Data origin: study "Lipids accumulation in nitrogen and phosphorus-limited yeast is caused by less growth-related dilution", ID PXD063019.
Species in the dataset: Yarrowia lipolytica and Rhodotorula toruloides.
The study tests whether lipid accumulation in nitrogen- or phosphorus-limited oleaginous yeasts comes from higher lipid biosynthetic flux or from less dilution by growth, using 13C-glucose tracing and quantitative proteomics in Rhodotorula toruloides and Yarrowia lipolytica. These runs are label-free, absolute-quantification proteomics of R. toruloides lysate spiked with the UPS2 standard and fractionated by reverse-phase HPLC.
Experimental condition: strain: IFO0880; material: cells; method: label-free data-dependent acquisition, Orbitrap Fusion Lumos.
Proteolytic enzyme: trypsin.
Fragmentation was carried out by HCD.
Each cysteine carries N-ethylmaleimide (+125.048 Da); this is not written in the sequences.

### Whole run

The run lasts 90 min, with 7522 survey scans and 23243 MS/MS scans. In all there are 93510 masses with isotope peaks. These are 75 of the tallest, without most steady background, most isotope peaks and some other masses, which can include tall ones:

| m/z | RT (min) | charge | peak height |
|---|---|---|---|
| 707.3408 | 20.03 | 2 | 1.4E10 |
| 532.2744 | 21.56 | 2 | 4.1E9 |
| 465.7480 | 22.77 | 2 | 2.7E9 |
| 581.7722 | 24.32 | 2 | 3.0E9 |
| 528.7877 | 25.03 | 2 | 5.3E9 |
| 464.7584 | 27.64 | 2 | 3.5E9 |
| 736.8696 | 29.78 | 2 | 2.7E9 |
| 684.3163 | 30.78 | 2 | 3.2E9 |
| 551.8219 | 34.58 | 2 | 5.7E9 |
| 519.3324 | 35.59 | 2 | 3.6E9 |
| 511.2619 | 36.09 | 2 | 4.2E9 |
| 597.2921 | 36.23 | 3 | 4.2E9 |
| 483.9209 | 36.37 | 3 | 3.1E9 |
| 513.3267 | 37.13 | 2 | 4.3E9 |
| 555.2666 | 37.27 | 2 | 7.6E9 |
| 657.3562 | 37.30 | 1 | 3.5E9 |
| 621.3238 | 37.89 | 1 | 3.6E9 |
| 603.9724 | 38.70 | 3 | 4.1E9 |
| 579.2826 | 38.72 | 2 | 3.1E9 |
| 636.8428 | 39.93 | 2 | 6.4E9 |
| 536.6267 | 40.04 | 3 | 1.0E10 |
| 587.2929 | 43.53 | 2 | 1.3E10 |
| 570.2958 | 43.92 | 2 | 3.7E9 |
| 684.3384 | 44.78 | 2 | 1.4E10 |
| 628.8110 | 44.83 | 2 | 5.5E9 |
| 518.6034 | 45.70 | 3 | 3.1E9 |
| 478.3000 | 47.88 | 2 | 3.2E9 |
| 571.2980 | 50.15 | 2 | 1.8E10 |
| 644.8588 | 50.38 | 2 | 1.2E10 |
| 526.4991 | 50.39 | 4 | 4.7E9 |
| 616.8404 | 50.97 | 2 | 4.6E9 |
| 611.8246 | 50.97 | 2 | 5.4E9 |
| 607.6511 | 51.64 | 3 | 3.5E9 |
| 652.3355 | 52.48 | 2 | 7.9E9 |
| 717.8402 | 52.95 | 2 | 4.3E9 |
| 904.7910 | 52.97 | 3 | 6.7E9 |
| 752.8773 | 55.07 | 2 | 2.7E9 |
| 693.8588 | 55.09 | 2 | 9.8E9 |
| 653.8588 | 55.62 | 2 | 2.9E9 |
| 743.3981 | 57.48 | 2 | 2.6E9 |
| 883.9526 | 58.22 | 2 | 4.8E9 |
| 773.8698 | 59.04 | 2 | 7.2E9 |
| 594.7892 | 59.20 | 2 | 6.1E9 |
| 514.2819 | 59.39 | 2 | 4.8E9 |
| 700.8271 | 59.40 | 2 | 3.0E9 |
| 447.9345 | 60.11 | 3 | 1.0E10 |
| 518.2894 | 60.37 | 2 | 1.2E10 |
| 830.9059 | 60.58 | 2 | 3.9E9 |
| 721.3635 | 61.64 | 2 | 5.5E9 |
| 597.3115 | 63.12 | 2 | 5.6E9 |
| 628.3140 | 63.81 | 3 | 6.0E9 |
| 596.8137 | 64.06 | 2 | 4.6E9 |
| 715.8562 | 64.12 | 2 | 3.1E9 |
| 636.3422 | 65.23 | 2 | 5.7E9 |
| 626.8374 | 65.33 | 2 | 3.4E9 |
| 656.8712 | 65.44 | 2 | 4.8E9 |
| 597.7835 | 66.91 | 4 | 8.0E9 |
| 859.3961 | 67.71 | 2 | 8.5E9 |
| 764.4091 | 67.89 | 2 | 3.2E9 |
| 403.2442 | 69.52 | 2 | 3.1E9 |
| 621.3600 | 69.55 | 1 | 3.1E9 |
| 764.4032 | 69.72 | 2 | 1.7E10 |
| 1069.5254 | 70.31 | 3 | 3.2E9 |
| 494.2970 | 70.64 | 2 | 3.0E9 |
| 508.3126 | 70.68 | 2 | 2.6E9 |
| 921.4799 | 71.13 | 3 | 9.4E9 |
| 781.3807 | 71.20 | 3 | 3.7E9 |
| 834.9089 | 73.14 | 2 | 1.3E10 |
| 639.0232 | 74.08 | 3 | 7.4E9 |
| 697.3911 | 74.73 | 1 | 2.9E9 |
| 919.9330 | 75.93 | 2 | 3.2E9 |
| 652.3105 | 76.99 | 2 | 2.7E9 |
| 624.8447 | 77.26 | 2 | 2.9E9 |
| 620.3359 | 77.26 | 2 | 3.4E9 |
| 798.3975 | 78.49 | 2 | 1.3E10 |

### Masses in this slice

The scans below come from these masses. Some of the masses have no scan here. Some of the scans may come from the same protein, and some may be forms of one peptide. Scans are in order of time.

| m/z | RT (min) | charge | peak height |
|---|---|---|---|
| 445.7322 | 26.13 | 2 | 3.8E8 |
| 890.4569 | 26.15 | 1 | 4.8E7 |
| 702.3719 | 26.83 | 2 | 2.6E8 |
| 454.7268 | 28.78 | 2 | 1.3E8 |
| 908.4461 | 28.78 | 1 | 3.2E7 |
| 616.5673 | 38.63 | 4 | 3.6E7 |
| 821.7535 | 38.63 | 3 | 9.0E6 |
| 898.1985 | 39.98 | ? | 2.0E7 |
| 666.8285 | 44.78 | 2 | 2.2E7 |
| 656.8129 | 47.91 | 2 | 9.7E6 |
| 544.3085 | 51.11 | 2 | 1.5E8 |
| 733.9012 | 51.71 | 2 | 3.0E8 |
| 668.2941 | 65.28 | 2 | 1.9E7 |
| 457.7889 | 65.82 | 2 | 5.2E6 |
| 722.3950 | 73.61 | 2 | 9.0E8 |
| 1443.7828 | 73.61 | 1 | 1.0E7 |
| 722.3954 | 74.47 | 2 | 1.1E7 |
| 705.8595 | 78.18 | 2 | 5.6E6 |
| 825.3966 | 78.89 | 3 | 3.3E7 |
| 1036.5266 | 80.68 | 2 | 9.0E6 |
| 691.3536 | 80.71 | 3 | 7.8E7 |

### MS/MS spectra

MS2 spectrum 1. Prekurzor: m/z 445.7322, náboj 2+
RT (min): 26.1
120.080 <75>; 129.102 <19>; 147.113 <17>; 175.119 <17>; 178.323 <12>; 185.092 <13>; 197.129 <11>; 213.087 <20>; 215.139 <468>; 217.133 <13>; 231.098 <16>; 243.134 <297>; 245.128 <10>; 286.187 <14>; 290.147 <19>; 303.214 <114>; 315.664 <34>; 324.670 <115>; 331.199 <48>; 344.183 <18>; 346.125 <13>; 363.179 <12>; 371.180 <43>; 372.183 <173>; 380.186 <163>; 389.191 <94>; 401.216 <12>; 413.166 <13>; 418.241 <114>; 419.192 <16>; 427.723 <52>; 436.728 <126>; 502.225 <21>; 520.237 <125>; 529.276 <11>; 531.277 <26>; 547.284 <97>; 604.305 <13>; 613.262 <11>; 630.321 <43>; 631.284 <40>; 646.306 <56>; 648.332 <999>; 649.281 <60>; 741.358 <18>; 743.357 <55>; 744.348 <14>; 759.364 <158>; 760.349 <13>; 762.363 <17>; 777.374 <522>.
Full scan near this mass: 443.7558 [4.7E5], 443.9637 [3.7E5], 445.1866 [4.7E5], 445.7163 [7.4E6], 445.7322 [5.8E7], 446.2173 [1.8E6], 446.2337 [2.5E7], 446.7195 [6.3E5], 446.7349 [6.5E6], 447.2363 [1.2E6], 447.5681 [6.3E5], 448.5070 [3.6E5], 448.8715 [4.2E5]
Identified fragments: y1 (175.12) | int(ET-H2O) (213.09) | a2 (215.14) | int(ET) (231.10) | b2 (243.13) | y2 (290.15) | y5-H2O^2+ (315.66) | y5^2+ (324.67) | b3 (344.18) | y6-H2O^2+ (380.19) | y6^2+ (389.19) | y3-NH3 (401.22) | y3 (418.24) | p-H2O^2+ (436.73) | y4-H2O (529.28) | y4 (547.28) | y5-H2O (630.32) | y5 (648.33) | y6-H2O (759.36) | y6-NH3 (760.35) | y6 (777.37)
ID: IETEKDR
Confidence: fairly high, 90%
From: Endonuclease III homolog (NTH1, A0A061B6Y9)
Further peaks fit a co-eluting peptide: FPDAEPSK, 2+, precursor 445.72. Ions: y1 (147.11) | b2 (245.13) | y3 (331.20) | y5 (531.28) | y6 (646.31) | y7 (743.36)

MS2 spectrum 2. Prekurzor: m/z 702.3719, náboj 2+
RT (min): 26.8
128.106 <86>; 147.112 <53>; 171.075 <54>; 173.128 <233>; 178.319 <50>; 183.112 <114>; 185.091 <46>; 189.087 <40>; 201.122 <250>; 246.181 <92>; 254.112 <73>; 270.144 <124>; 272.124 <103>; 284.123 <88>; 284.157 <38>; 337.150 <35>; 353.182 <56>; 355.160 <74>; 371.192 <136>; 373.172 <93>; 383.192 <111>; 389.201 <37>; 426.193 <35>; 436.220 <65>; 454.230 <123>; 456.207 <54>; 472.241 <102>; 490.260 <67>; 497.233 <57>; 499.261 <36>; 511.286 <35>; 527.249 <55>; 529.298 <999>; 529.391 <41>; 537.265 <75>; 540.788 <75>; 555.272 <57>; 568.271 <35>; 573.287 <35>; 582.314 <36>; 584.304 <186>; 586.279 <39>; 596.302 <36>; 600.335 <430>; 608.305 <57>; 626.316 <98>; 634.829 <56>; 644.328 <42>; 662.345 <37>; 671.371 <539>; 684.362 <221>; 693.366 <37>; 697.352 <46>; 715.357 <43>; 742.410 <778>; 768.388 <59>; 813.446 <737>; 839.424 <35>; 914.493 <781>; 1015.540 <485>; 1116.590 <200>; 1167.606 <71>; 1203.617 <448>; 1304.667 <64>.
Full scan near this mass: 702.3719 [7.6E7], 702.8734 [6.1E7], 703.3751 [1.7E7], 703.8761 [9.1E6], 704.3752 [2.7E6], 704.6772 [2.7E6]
Identified fragments: y1 (147.11) | int(TS-H2O) (171.08) | a2 (173.13) | b2-H2O (183.11) | int(TS) (189.09) | b2 (201.12) | y2 (246.18) | b3-H2O (270.14) | int(PGE) (284.12) | int(APGE) (355.16) | b4-H2O (371.19) | int(PGEV) (383.19) | b4 (389.20) | b5-H2O (472.24) | y5-H2O (511.29) | y5 (529.30) | b6-H2O (573.29) | y6 (600.34) | b7-H2O (644.33) | y7 (671.37) | p-H2O^2+ (693.37) | b8-H2O (715.36) | y8 (742.41) | y9 (813.45) | y10 (914.49) | y11 (1015.54) | y12 (1116.59) | y13 (1203.62) | y14 (1304.67)
ID: VTSTTTAAAAPGEVK
Confidence: high, 99%
From: Histone deacetylase interacting domain-containing protein (AAT19DRAFT_15878, A0A2T0A540)

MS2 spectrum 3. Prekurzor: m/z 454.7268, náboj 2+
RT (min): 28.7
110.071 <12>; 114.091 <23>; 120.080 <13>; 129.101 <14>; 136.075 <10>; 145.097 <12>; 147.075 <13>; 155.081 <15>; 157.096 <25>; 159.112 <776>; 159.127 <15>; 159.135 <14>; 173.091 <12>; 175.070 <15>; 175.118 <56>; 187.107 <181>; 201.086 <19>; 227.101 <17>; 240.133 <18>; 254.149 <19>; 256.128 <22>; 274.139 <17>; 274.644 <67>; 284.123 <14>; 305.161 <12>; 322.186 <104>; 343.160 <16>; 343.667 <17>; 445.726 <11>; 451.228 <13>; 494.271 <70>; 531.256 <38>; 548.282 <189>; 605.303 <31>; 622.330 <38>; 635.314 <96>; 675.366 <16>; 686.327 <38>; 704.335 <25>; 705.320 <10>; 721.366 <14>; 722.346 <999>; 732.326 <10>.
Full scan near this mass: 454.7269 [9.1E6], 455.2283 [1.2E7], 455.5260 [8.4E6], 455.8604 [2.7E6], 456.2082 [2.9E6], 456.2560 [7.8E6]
Identified fragments: imm(F) (120.08) | int(SS-CO) (147.08) | a2 (159.11) | int(SS) (175.07) | y1 (175.12) | b2 (187.11) | int(PE) (227.10) | b3-H2O (256.13) | b3 (274.14) | y4^2+ (274.64) | y2-NH3 (305.16) | y2 (322.19) | b4-H2O (343.16) | p-H2O^2+ (445.73) | y3 (451.23) | y4-NH3 (531.26) | y4 (548.28) | y5 (635.31) | y6-H2O (704.34) | y6-NH3 (705.32) | y6 (722.35)
ID: SVSSPEFR
Confidence: high, 99%
From: Proteasome complex subunit Rpn13 ubiquitin receptor-domain containing protein (FGENESH: predicted gene_14.56, A0A0K3CQ88)

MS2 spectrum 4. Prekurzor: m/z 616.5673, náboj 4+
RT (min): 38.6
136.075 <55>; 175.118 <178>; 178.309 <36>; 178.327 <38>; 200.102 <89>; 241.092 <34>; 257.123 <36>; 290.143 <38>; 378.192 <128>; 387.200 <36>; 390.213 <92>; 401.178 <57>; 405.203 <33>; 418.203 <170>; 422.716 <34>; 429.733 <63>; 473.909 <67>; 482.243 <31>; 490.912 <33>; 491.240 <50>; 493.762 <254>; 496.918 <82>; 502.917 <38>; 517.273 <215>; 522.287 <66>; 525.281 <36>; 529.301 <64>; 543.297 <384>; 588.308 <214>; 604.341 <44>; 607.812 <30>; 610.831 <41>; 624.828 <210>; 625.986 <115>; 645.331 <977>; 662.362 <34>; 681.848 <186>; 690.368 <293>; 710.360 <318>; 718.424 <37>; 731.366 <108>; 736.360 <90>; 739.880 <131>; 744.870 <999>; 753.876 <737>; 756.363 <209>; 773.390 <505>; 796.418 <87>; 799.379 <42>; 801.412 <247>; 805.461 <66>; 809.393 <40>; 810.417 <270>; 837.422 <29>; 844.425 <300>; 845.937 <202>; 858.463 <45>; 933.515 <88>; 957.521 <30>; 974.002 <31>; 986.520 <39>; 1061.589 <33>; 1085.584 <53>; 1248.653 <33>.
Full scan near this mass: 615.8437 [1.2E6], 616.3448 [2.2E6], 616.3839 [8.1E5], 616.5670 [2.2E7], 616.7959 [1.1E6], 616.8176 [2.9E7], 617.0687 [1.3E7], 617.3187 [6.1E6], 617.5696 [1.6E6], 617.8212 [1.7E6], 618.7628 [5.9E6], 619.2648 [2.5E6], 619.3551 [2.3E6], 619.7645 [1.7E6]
Identified fragments: imm(Y) (136.08) | y1 (175.12) | int(AQ) (200.10) | int(AQG) (257.12) | y2 (290.14) | y7-H2O^2+ (378.19) | y7^2+ (387.20) | y3-NH3 (401.18) | y3 (418.20) | y8^2+ (422.72) | b8^2+ (429.73) | b13^3+ (473.91) | b9^2+ (493.76) | b14^3+ (502.92) | y4 (517.27) | b10^2+ (543.30) | y5 (588.31) | b11^2+ (624.83) | b18^3+ (625.99) | y6 (645.33) | b12^2+ (681.85) | b6 (690.37) | b13^2+ (710.36) | b14-H2O^2+ (744.87) | b14^2+ (753.88) | y7-NH3 (756.36) | y7 (773.39) | b15-H2O^2+ (801.41) | b15^2+ (810.42) | b16-NH3^2+ (837.42) | y8 (844.43) | b16^2+ (845.94) | b8 (858.46) | b19^2+ (974.00) | b9 (986.52) | b10 (1085.58) | b11 (1248.65)
ID: LDRPAHPAQVYNGSLAQGAVQDR
Confidence: high, 99%
From: Endonuclease (FGENESH: predicted gene_4.108, A0A0K3CH10)

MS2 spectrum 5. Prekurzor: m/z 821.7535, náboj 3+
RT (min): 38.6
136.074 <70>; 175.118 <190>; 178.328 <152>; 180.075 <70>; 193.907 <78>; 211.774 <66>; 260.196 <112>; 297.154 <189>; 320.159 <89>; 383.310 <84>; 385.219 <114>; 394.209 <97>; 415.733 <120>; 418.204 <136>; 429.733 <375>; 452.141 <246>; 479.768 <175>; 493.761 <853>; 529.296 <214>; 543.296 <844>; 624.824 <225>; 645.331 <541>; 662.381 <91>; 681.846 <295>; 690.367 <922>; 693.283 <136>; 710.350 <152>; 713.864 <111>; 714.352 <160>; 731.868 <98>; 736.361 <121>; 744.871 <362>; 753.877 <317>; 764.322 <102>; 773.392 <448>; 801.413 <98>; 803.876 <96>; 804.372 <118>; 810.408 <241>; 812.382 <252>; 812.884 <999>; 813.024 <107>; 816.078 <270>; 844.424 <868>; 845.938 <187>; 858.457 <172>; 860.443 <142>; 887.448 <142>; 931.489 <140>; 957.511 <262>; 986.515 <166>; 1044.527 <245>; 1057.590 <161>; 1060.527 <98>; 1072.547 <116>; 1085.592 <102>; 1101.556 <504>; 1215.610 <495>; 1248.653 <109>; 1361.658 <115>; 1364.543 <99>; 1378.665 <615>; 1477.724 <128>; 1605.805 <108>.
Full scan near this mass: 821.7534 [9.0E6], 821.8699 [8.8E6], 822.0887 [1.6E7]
Same neutral mass as scan 4, in a different charge state and at about the same time. The peaks in common include scan 4's b14^2+, b15^2+, b16^2+, y1, y3, y6, y7 and y8.
Identified fragments: imm(Y) (136.07) | y1 (175.12) | int(PAQ) (297.15) | b3 (385.22) | b7^2+ (394.21) | y3 (418.20) | b8^2+ (429.73) | b9^2+ (493.76) | b10^2+ (543.30) | b11^2+ (624.82) | y6 (645.33) | b12^2+ (681.85) | b6 (690.37) | b13^2+ (710.35) | b14-H2O^2+ (744.87) | b14^2+ (753.88) | y7 (773.39) | b15-H2O^2+ (801.41) | b15^2+ (810.41) | p-NH3^3+ (816.08) | y8 (844.42) | b16^2+ (845.94) | b8 (858.46) | y17^2+ (887.45) | y9 (957.51) | b9 (986.52) | y10 (1044.53) | a10 (1057.59) | b10 (1085.59) | y11 (1101.56) | y12 (1215.61) | b11 (1248.65) | y13-NH3 (1361.66) | y13 (1378.67) | y14 (1477.72) | y15 (1605.81)
ID: LDRPAHPAQVYNGSLAQGAVQDR
Confidence: high, 99%
From: Endonuclease (FGENESH: predicted gene_4.108, A0A0K3CH10)

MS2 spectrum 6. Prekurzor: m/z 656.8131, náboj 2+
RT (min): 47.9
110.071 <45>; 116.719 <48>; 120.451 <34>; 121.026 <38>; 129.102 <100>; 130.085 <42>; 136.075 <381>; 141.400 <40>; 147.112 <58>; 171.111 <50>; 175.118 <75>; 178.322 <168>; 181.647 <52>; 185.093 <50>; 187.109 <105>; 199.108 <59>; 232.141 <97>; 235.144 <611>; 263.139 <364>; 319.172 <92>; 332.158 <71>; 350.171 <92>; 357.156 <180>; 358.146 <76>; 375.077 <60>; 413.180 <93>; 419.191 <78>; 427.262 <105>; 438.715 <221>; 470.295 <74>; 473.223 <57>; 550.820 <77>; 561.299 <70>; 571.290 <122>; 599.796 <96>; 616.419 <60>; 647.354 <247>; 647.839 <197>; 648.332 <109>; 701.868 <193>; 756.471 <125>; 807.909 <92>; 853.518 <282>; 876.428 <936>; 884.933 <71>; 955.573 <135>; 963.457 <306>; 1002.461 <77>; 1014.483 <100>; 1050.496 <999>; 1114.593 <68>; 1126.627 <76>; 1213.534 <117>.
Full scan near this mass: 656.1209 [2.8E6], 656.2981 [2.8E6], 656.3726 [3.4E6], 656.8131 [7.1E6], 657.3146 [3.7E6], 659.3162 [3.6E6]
Identified fragments: imm(Y) (136.08) | y1 (175.12) | int(SP) (185.09) | y2 (232.14) | a2 (235.14) | b2 (263.14) | y3 (319.17) | b3-H2O (332.16) | b3 (350.17) | b4-H2O (419.19) | y8^2+ (438.72) | y9-H2O^2+ (473.22) | y5 (561.30) | y6 (648.33) | y8 (876.43) | y9 (963.46) | y10 (1050.50)
ID: VYSSPMSELSGR
Confidence: high, 99%
From: BY PROTMAP: gi|472585203|gb|EMS22769.1| transcriptional activator Myb [Rhodosporidium toruloides NP11] gi|647400030|emb|CDR45123.1| RHTO0S10e05248g1_1 [Rhodosporidium toruloides] (FGENESH: predicted gene_6.187, A0A0K3CCE1)

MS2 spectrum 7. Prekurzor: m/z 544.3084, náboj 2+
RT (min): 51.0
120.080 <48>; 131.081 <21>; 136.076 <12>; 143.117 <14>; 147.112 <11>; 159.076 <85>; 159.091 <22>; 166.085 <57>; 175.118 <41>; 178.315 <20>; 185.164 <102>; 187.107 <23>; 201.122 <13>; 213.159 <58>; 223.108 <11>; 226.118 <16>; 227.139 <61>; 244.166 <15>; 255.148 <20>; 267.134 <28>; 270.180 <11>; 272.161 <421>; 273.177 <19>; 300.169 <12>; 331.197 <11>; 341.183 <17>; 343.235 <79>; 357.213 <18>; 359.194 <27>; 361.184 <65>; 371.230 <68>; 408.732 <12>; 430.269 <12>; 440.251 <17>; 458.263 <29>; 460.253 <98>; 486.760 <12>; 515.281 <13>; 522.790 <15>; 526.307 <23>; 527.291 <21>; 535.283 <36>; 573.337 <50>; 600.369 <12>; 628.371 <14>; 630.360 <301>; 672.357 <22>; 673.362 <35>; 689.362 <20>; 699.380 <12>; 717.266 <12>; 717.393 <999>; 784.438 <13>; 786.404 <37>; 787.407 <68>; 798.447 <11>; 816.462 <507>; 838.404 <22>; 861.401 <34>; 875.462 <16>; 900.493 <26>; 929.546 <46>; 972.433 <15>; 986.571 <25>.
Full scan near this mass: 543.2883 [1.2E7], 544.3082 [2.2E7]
Identified fragments: a2 (131.08) | b2 (159.08) | y1 (175.12) | int(LV-CO) (185.16) | int(VS) (187.11) | int(LV) (213.16) | a3 (244.17) | int(GLV) (270.18) | b3 (272.16) | a4 (343.24) | int(GLVS) (357.21) | y7^2+ (359.19) | y3 (361.18) | b4 (371.23) | y8^2+ (408.73) | a5 (430.27) | b5-H2O (440.25) | b5 (458.26) | y4 (460.25) | b6 (515.28) | y5 (573.34) | a7 (600.37) | b7 (628.37) | y6 (630.36) | y7-H2O (699.38) | y7 (717.39) | y8-H2O (798.45) | y8 (816.46) | y9 (929.55) | y10 (986.57)
ID: TGLVSGIVGER
Confidence: high, 99%
From: Acetyl-coenzyme A transporter 1 (AAT19DRAFT_10946, A0A2S9ZYD1)

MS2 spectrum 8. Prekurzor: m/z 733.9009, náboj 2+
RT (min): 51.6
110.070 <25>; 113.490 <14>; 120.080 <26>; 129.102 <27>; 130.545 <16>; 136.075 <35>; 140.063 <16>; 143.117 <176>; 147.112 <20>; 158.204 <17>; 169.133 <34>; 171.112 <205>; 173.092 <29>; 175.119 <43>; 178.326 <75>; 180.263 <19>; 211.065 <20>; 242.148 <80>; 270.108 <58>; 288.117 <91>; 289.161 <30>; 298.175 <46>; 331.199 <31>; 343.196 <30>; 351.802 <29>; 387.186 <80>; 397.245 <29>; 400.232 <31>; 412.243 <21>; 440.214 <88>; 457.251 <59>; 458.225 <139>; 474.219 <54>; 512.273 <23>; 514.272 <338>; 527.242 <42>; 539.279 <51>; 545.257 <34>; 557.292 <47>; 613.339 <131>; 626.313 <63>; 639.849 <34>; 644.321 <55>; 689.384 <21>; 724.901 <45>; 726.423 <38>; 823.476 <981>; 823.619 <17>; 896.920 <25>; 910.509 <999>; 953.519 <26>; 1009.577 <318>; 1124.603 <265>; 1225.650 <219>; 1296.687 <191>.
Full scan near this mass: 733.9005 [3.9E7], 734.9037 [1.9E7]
Identified fragments: a2 (143.12) | b2 (171.11) | int(AT) (173.09) | y1 (175.12) | b3 (242.15) | int(ATD-H2O) (270.11) | int(ATD) (288.12) | int(SPL) (298.18) | b4 (343.20) | int(VATD) (387.19) | int(VSPL) (397.25) | y4 (400.23) | y9^2+ (412.24) | b5-H2O (440.21) | y5 (457.25) | b5 (458.23) | y6 (514.27) | b6-H2O (539.28) | b6 (557.29) | y7 (613.34) | b7-H2O (626.31) | b7 (644.32) | p-H2O^2+ (724.90) | y8 (726.42) | y9 (823.48) | y10 (910.51) | b10 (953.52) | y11 (1009.58) | y12 (1124.60) | y13 (1225.65) | y14 (1296.69)
ID: AVATDVSPLVGGPAGR
Confidence: high, 99%
From: Histone deacetylase interacting domain-containing protein (AAT19DRAFT_15878, A0A2T0A540)

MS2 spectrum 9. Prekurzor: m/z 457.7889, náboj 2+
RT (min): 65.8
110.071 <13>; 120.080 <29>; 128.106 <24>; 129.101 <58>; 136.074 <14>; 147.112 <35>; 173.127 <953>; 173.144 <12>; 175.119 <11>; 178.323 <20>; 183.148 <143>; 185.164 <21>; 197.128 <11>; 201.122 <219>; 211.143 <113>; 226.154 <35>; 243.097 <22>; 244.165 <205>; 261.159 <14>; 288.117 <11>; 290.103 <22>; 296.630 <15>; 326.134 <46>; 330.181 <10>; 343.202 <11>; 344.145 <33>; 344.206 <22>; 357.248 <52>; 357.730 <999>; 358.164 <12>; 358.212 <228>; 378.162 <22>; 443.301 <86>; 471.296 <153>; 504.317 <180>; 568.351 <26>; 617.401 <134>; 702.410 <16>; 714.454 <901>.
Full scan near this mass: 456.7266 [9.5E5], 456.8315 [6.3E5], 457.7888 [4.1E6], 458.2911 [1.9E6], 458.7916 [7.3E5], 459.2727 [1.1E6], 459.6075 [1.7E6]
Identified fragments: imm(F) (120.08) | y1-H2O (129.10) | y1 (147.11) | a2 (173.13) | int(PL-CO) (183.15) | int(VP) (197.13) | b2 (201.12) | int(PL) (211.14) | y2-H2O (226.15) | y2 (244.17) | int(LF) (261.16) | y3 (357.25) | y6^2+ (357.73) | int(PLF) (358.21) | int(PLFL) (471.30) | y4 (504.32) | int(PLFLP) (568.35) | y5 (617.40) | y6 (714.45)
ID: TVPLFLPK
Confidence: high, 99%
From: Endonuclease (FGENESH: predicted gene_4.108, A0A0K3CH10)

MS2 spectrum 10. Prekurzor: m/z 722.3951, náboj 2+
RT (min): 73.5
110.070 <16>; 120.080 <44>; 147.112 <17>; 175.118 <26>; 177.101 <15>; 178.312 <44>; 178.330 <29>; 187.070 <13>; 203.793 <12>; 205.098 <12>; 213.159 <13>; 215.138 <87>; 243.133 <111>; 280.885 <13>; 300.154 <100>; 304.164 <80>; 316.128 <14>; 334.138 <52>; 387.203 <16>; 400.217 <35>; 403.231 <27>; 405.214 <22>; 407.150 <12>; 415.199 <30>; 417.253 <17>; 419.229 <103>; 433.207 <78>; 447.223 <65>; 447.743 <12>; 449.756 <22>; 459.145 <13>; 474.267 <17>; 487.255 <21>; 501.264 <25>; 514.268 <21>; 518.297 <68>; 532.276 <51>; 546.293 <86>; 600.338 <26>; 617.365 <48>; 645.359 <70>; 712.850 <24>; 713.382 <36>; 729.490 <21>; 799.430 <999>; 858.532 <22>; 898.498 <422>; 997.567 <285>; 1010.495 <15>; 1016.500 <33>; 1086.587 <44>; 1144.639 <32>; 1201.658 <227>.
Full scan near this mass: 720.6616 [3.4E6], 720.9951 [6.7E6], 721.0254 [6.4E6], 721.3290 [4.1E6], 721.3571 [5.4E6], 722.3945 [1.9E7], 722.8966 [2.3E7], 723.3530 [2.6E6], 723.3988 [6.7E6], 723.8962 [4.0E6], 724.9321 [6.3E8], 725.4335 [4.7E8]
Identified fragments: imm(F) (120.08) | y1 (175.12) | int(GF-CO) (177.10) | int(EG) (187.07) | int(GF) (205.10) | a2 (215.14) | b2 (243.13) | b3 (300.15) | y2 (304.16) | int(EGF-H2O) (316.13) | int(EGF) (334.14) | y7^2+ (400.22) | y3 (403.23) | a4 (419.23) | int(EGFV) (433.21) | b4 (447.22) | y8^2+ (449.76) | y4 (474.27) | a5 (518.30) | b5 (546.29) | a6 (617.37) | b6 (645.36) | p-H2O^2+ (713.38) | y7 (799.43) | y8 (898.50) | y9 (997.57) | y10 (1144.64) | y11 (1201.66)
ID: LEGFVVPVEAVER
Confidence: high, 99%
From: Endonuclease (FGENESH: predicted gene_4.108, A0A0K3CH10)

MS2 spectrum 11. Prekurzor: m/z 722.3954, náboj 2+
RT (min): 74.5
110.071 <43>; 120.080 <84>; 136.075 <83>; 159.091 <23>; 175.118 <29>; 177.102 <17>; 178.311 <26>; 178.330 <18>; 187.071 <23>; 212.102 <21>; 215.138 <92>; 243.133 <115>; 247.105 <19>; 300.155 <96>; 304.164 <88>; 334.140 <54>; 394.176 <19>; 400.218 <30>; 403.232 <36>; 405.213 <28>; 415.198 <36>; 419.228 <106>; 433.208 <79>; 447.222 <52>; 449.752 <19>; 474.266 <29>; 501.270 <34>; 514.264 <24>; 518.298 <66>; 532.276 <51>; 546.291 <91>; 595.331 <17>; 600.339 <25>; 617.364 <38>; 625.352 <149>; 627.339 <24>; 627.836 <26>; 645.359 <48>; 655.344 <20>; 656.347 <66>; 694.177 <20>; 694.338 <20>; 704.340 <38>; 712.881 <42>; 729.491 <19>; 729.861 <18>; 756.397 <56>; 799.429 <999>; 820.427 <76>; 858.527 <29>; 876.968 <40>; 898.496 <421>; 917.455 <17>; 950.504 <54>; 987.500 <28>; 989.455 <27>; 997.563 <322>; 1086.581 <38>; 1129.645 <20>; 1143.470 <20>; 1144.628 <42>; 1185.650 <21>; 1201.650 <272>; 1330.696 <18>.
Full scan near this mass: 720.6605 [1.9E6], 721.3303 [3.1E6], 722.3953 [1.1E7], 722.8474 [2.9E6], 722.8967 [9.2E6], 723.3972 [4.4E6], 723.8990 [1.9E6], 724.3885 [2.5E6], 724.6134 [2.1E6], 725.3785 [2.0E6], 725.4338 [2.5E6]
Same precursor as scan 10. The peaks in common include that scan's y4, y7, y7^2+, y8, y8^2+, y9, y10 and y11.
Identified fragments: imm(F) (120.08) | y1 (175.12) | int(EG) (187.07) | a2 (215.14) | b2 (243.13) | b3 (300.16) | y2 (304.16) | int(EGF) (334.14) | y7^2+ (400.22) | y3 (403.23) | a4 (419.23) | int(EGFV) (433.21) | b4 (447.22) | y8^2+ (449.75) | y4 (474.27) | a5 (518.30) | b5 (546.29) | a6 (617.36) | b6 (645.36) | y7 (799.43) | y8 (898.50) | y9 (997.56) | y10 (1144.63) | y11 (1201.65) | y12 (1330.70)
ID: LEGFVVPVEAVER
Confidence: high, 99%
From: Endonuclease (FGENESH: predicted gene_4.108, A0A0K3CH10)

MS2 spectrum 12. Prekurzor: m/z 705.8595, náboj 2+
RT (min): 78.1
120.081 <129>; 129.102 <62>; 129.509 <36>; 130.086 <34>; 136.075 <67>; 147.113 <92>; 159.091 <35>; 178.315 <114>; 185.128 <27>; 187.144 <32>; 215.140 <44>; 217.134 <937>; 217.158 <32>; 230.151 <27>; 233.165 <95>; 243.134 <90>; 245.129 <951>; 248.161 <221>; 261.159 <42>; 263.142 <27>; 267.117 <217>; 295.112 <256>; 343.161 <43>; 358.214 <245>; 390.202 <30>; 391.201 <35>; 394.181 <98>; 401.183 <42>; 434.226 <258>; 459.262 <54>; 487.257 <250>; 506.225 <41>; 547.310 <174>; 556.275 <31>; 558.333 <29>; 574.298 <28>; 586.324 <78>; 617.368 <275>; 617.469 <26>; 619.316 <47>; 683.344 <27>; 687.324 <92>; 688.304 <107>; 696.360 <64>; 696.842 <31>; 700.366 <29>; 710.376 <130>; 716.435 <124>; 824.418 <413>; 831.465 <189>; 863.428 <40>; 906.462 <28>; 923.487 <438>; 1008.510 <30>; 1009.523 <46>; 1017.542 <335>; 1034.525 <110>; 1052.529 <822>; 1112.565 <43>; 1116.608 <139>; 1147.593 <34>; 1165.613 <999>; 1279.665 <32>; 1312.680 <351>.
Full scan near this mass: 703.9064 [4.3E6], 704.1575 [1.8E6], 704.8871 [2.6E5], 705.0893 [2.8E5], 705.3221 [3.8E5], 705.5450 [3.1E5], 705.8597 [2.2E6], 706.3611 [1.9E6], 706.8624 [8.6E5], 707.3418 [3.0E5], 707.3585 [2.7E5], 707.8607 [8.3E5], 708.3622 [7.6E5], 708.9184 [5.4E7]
Identified fragments: y1-H2O (129.10) | y1-NH3 (130.09) | imm(Y) (136.08) | y1 (147.11) | imm(W) (159.09) | a2 (267.12) | b2 (295.11) | b3 (394.18) | y5 (617.37) | y6 (716.44) | y7 (831.47) | y8 (1017.54) | y9 (1116.61) | y10 (1279.67)
ID: MYVWDVPPYIK
Confidence: high, 99%
From: Putative WD-repeat protein (FGENESH: predicted gene_6.534, A0A0K3CKL5)

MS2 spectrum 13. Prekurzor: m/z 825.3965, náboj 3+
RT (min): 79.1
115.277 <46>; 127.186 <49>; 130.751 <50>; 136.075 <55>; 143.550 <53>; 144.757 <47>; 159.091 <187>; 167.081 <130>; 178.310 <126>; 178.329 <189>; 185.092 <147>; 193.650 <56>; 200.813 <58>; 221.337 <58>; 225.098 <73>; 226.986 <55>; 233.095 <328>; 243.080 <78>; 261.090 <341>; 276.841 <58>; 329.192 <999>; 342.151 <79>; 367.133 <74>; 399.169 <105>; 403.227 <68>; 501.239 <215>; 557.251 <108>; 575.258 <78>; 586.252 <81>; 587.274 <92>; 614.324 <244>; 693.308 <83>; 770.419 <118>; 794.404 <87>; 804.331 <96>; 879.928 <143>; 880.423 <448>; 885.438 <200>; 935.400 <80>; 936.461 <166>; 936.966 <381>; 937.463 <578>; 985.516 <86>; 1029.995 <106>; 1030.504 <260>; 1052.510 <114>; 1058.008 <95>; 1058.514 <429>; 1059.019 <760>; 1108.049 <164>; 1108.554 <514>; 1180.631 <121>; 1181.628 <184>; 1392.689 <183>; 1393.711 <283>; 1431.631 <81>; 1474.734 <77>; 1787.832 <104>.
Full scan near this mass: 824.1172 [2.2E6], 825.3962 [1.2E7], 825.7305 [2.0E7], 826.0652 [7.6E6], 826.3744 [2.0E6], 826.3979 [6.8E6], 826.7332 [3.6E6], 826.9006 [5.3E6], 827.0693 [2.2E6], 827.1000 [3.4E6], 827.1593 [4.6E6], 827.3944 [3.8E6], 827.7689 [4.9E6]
Identified fragments: imm(W) (159.09) | a2 (233.10) | b2-H2O (243.08) | b2 (261.09) | y3 (329.19) | b3-H2O (342.15) | int(GDGH) (367.13) | b4-H2O (399.17) | y5 (501.24) | y6 (614.32) | y8 (770.42) | y18^2+ (879.93) | y9 (885.44) | y19^2+ (936.46) | y21^2+ (1058.01) | y12 (1180.63) | y14 (1392.69)
ID: EMVGWIGDGHPDPVVDGVLGDPGR
Confidence: fairly high, 90%
From: Histone deacetylase interacting domain-containing protein (AAT19DRAFT_15878, A0A2T0A540)

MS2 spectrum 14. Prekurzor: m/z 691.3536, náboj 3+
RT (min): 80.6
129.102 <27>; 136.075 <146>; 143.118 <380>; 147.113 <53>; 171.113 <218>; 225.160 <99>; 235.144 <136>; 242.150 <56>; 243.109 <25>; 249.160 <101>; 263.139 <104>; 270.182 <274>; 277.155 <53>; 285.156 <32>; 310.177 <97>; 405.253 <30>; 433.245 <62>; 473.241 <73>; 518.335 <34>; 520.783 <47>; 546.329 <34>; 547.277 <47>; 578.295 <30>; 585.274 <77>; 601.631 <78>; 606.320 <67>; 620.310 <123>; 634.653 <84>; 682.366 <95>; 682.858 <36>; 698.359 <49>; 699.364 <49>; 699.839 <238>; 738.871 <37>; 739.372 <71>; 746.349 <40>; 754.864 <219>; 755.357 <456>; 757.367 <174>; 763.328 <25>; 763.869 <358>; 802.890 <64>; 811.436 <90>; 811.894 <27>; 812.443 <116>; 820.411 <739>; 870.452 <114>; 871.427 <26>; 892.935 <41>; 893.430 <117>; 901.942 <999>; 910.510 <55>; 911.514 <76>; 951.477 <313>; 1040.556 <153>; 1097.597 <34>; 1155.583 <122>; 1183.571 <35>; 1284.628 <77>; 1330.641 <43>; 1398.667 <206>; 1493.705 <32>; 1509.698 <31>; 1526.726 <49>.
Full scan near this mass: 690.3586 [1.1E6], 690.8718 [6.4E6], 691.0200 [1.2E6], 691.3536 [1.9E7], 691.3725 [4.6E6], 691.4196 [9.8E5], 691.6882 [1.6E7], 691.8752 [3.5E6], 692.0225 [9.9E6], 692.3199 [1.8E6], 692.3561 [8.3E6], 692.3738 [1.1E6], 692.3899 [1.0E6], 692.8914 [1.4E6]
Identified fragments: y1-H2O (129.10) | imm(Y) (136.08) | a2 (143.12) | y1 (147.11) | b2 (171.11) | int(VY-CO) (235.14) | int(LQ) (242.15) | int(QN) (243.11) | int(YL-CO) (249.16) | int(VY) (263.14) | b3 (270.18) | int(YL) (277.16) | y2 (310.18) | a4 (405.25) | b4 (433.25) | y3 (473.24) | a5 (518.34) | y8^2+ (520.78) | b5 (546.33) | y9^2+ (578.30) | y14^3+ (601.63) | y4 (620.31) | y15^3+ (634.65) | y11^2+ (699.84) | y12-H2O^2+ (754.86) | y12-NH3^2+ (755.36) | y5 (757.37) | y12^2+ (763.87) | y13-NH3^2+ (811.89) | y13^2+ (820.41) | y6 (870.45) | y14-H2O^2+ (892.94) | y14-NH3^2+ (893.43) | y14^2+ (901.94) | y15^2+ (951.48) | y8 (1040.56) | y9 (1155.58) | y10 (1284.63) | y11 (1398.67) | y12-NH3 (1509.70) | y12 (1526.73)
ID: GLVYLQNEDGLLHFYYK
Confidence: high, 99%
From: Proteasome complex subunit Rpn13 ubiquitin receptor-domain containing protein (FGENESH: predicted gene_14.56, A0A0K3CQ88)

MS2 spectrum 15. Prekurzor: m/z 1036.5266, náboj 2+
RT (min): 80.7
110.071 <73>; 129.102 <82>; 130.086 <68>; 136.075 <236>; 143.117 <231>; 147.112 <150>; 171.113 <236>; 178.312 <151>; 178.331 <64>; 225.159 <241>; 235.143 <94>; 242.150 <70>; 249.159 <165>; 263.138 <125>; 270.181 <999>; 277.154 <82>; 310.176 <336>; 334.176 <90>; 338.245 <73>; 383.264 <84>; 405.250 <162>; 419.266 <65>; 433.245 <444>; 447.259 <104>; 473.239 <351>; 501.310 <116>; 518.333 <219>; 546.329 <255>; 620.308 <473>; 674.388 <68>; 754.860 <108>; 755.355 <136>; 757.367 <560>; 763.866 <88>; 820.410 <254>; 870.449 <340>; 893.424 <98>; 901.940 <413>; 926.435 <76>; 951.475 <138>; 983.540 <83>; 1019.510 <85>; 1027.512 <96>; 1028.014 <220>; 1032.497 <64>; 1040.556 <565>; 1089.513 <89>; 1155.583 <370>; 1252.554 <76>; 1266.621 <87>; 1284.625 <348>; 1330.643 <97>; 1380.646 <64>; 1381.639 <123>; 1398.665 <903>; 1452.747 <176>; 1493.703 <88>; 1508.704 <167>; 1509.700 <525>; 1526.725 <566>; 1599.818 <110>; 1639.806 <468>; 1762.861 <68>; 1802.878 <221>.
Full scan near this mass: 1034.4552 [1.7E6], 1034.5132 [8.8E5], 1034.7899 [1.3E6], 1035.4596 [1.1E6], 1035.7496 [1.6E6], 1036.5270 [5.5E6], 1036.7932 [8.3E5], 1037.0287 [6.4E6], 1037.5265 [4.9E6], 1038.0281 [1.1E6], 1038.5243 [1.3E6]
The same neutral mass as scan 14, in a different charge state and at about the same time. The peaks in common include scan 14's y9, y10, y11, y12, y12^2+, y13^2+, y14^2+ and y15^2+.
Identified fragments: imm(H) (110.07) | y1-H2O (129.10) | y1-NH3 (130.09) | imm(Y) (136.08) | a2 (143.12) | y1 (147.11) | b2 (171.11) | int(VY-CO) (235.14) | int(LQ) (242.15) | int(YL-CO) (249.16) | int(VY) (263.14) | b3 (270.18) | int(YL) (277.15) | y2 (310.18) | a4 (405.25) | b4 (433.25) | y3 (473.24) | a5 (518.33) | b5 (546.33) | y4 (620.31) | b6 (674.39) | y12-H2O^2+ (754.86) | y12-NH3^2+ (755.36) | y5 (757.37) | y12^2+ (763.87) | y13^2+ (820.41) | y6 (870.45) | y14-NH3^2+ (893.42) | y14^2+ (901.94) | y15^2+ (951.48) | y7 (983.54) | p-NH3^2+ (1028.01) | b9 (1032.50) | y8 (1040.56) | b10 (1089.51) | y9 (1155.58) | y10-H2O (1266.62) | y10 (1284.63) | y11-H2O (1380.65) | y11-NH3 (1381.64) | y11 (1398.67) | b13 (1452.75) | y12-H2O (1508.70) | y12-NH3 (1509.70) | y12 (1526.73) | b14 (1599.82) | y13 (1639.81) | y14 (1802.88)
ID: GLVYLQNEDGLLHFYYK
Confidence: high, 99%
From: Proteasome complex subunit Rpn13 ubiquitin receptor-domain containing protein (FGENESH: predicted gene_14.56, A0A0K3CQ88)

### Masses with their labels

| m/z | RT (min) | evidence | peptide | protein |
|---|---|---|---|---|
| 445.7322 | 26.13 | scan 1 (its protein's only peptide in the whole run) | IETEKDR | NTH1 (rests on one peptide) |
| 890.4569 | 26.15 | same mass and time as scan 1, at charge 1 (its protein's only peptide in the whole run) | IETEKDR | NTH1 (rests on one peptide) |
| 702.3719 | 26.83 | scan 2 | VTSTTTAAAAPGEVK | Histone deacetylase interacting domain-containing protein (A0A2T0A540) |
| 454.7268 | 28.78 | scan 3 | SVSSPEFR | Proteasome complex subunit Rpn13 ubiquitin receptor-domain containing protein (A0A0K3CQ88) |
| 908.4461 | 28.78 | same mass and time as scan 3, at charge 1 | SVSSPEFR | Proteasome complex subunit Rpn13 ubiquitin receptor-domain containing protein (A0A0K3CQ88) |
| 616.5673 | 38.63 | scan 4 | LDRPAHPAQVYNGSLAQGAVQDR | Endonuclease (A0A0K3CH10) |
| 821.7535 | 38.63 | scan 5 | LDRPAHPAQVYNGSLAQGAVQDR | Endonuclease (A0A0K3CH10) |
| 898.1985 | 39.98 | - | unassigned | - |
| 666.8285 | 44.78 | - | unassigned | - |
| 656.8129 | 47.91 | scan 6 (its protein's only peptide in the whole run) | VYSSPMSELSGR | BY PROTMAP: gi|472585203|gb|EMS22769.1| transcriptional activator Myb [Rhodosporidium toruloides NP11] gi|647400030|emb|CDR45123.1| RHTO0S10e05248g1_1 [Rhodosporidium toruloides] (A0A0K3CCE1) (rests on one peptide) |
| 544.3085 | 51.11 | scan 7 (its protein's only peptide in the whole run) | TGLVSGIVGER | Acetyl-coenzyme A transporter 1 (A0A2S9ZYD1) (rests on one peptide) |
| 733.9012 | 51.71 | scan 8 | AVATDVSPLVGGPAGR | Histone deacetylase interacting domain-containing protein (A0A2T0A540) |
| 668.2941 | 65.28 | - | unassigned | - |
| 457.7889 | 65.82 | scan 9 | TVPLFLPK | Endonuclease (A0A0K3CH10) |
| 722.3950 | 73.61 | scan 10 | LEGFVVPVEAVER | Endonuclease (A0A0K3CH10) |
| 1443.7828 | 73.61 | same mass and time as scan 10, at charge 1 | LEGFVVPVEAVER | Endonuclease (A0A0K3CH10) |
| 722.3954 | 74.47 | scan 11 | LEGFVVPVEAVER | Endonuclease (A0A0K3CH10) |
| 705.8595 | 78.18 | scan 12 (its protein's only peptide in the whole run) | MYVWDVPPYIK | Putative WD-repeat protein (A0A0K3CKL5) (rests on one peptide) |
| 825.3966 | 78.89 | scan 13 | EMVGWIGDGHPDPVVDGVLGDPGR | Histone deacetylase interacting domain-containing protein (A0A2T0A540) |
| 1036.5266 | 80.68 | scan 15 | GLVYLQNEDGLLHFYYK | Proteasome complex subunit Rpn13 ubiquitin receptor-domain containing protein (A0A0K3CQ88) |
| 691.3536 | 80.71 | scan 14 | GLVYLQNEDGLLHFYYK | Proteasome complex subunit Rpn13 ubiquitin receptor-domain containing protein (A0A0K3CQ88) |

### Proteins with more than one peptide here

- Scans 2, 8 and 13: 3 peptides of Histone deacetylase interacting domain-containing protein (AAT19DRAFT_15878, A0A2T0A540). These scans cover residues 135-149, 376-391 and 545-568 of its 1481 residues.
- Scans 3, 14 and 15: 2 peptides of Proteasome complex subunit Rpn13 ubiquitin receptor-domain containing protein (FGENESH: predicted gene_14.56, A0A0K3CQ88). These scans cover residues 30-46 and 257-264 of its 320 residues.
- Scans 4, 5, 9, 10 and 11: 3 peptides of Endonuclease (FGENESH: predicted gene_4.108, A0A0K3CH10). These scans cover residues 53-75, 212-219 and 298-310 of its 360 residues.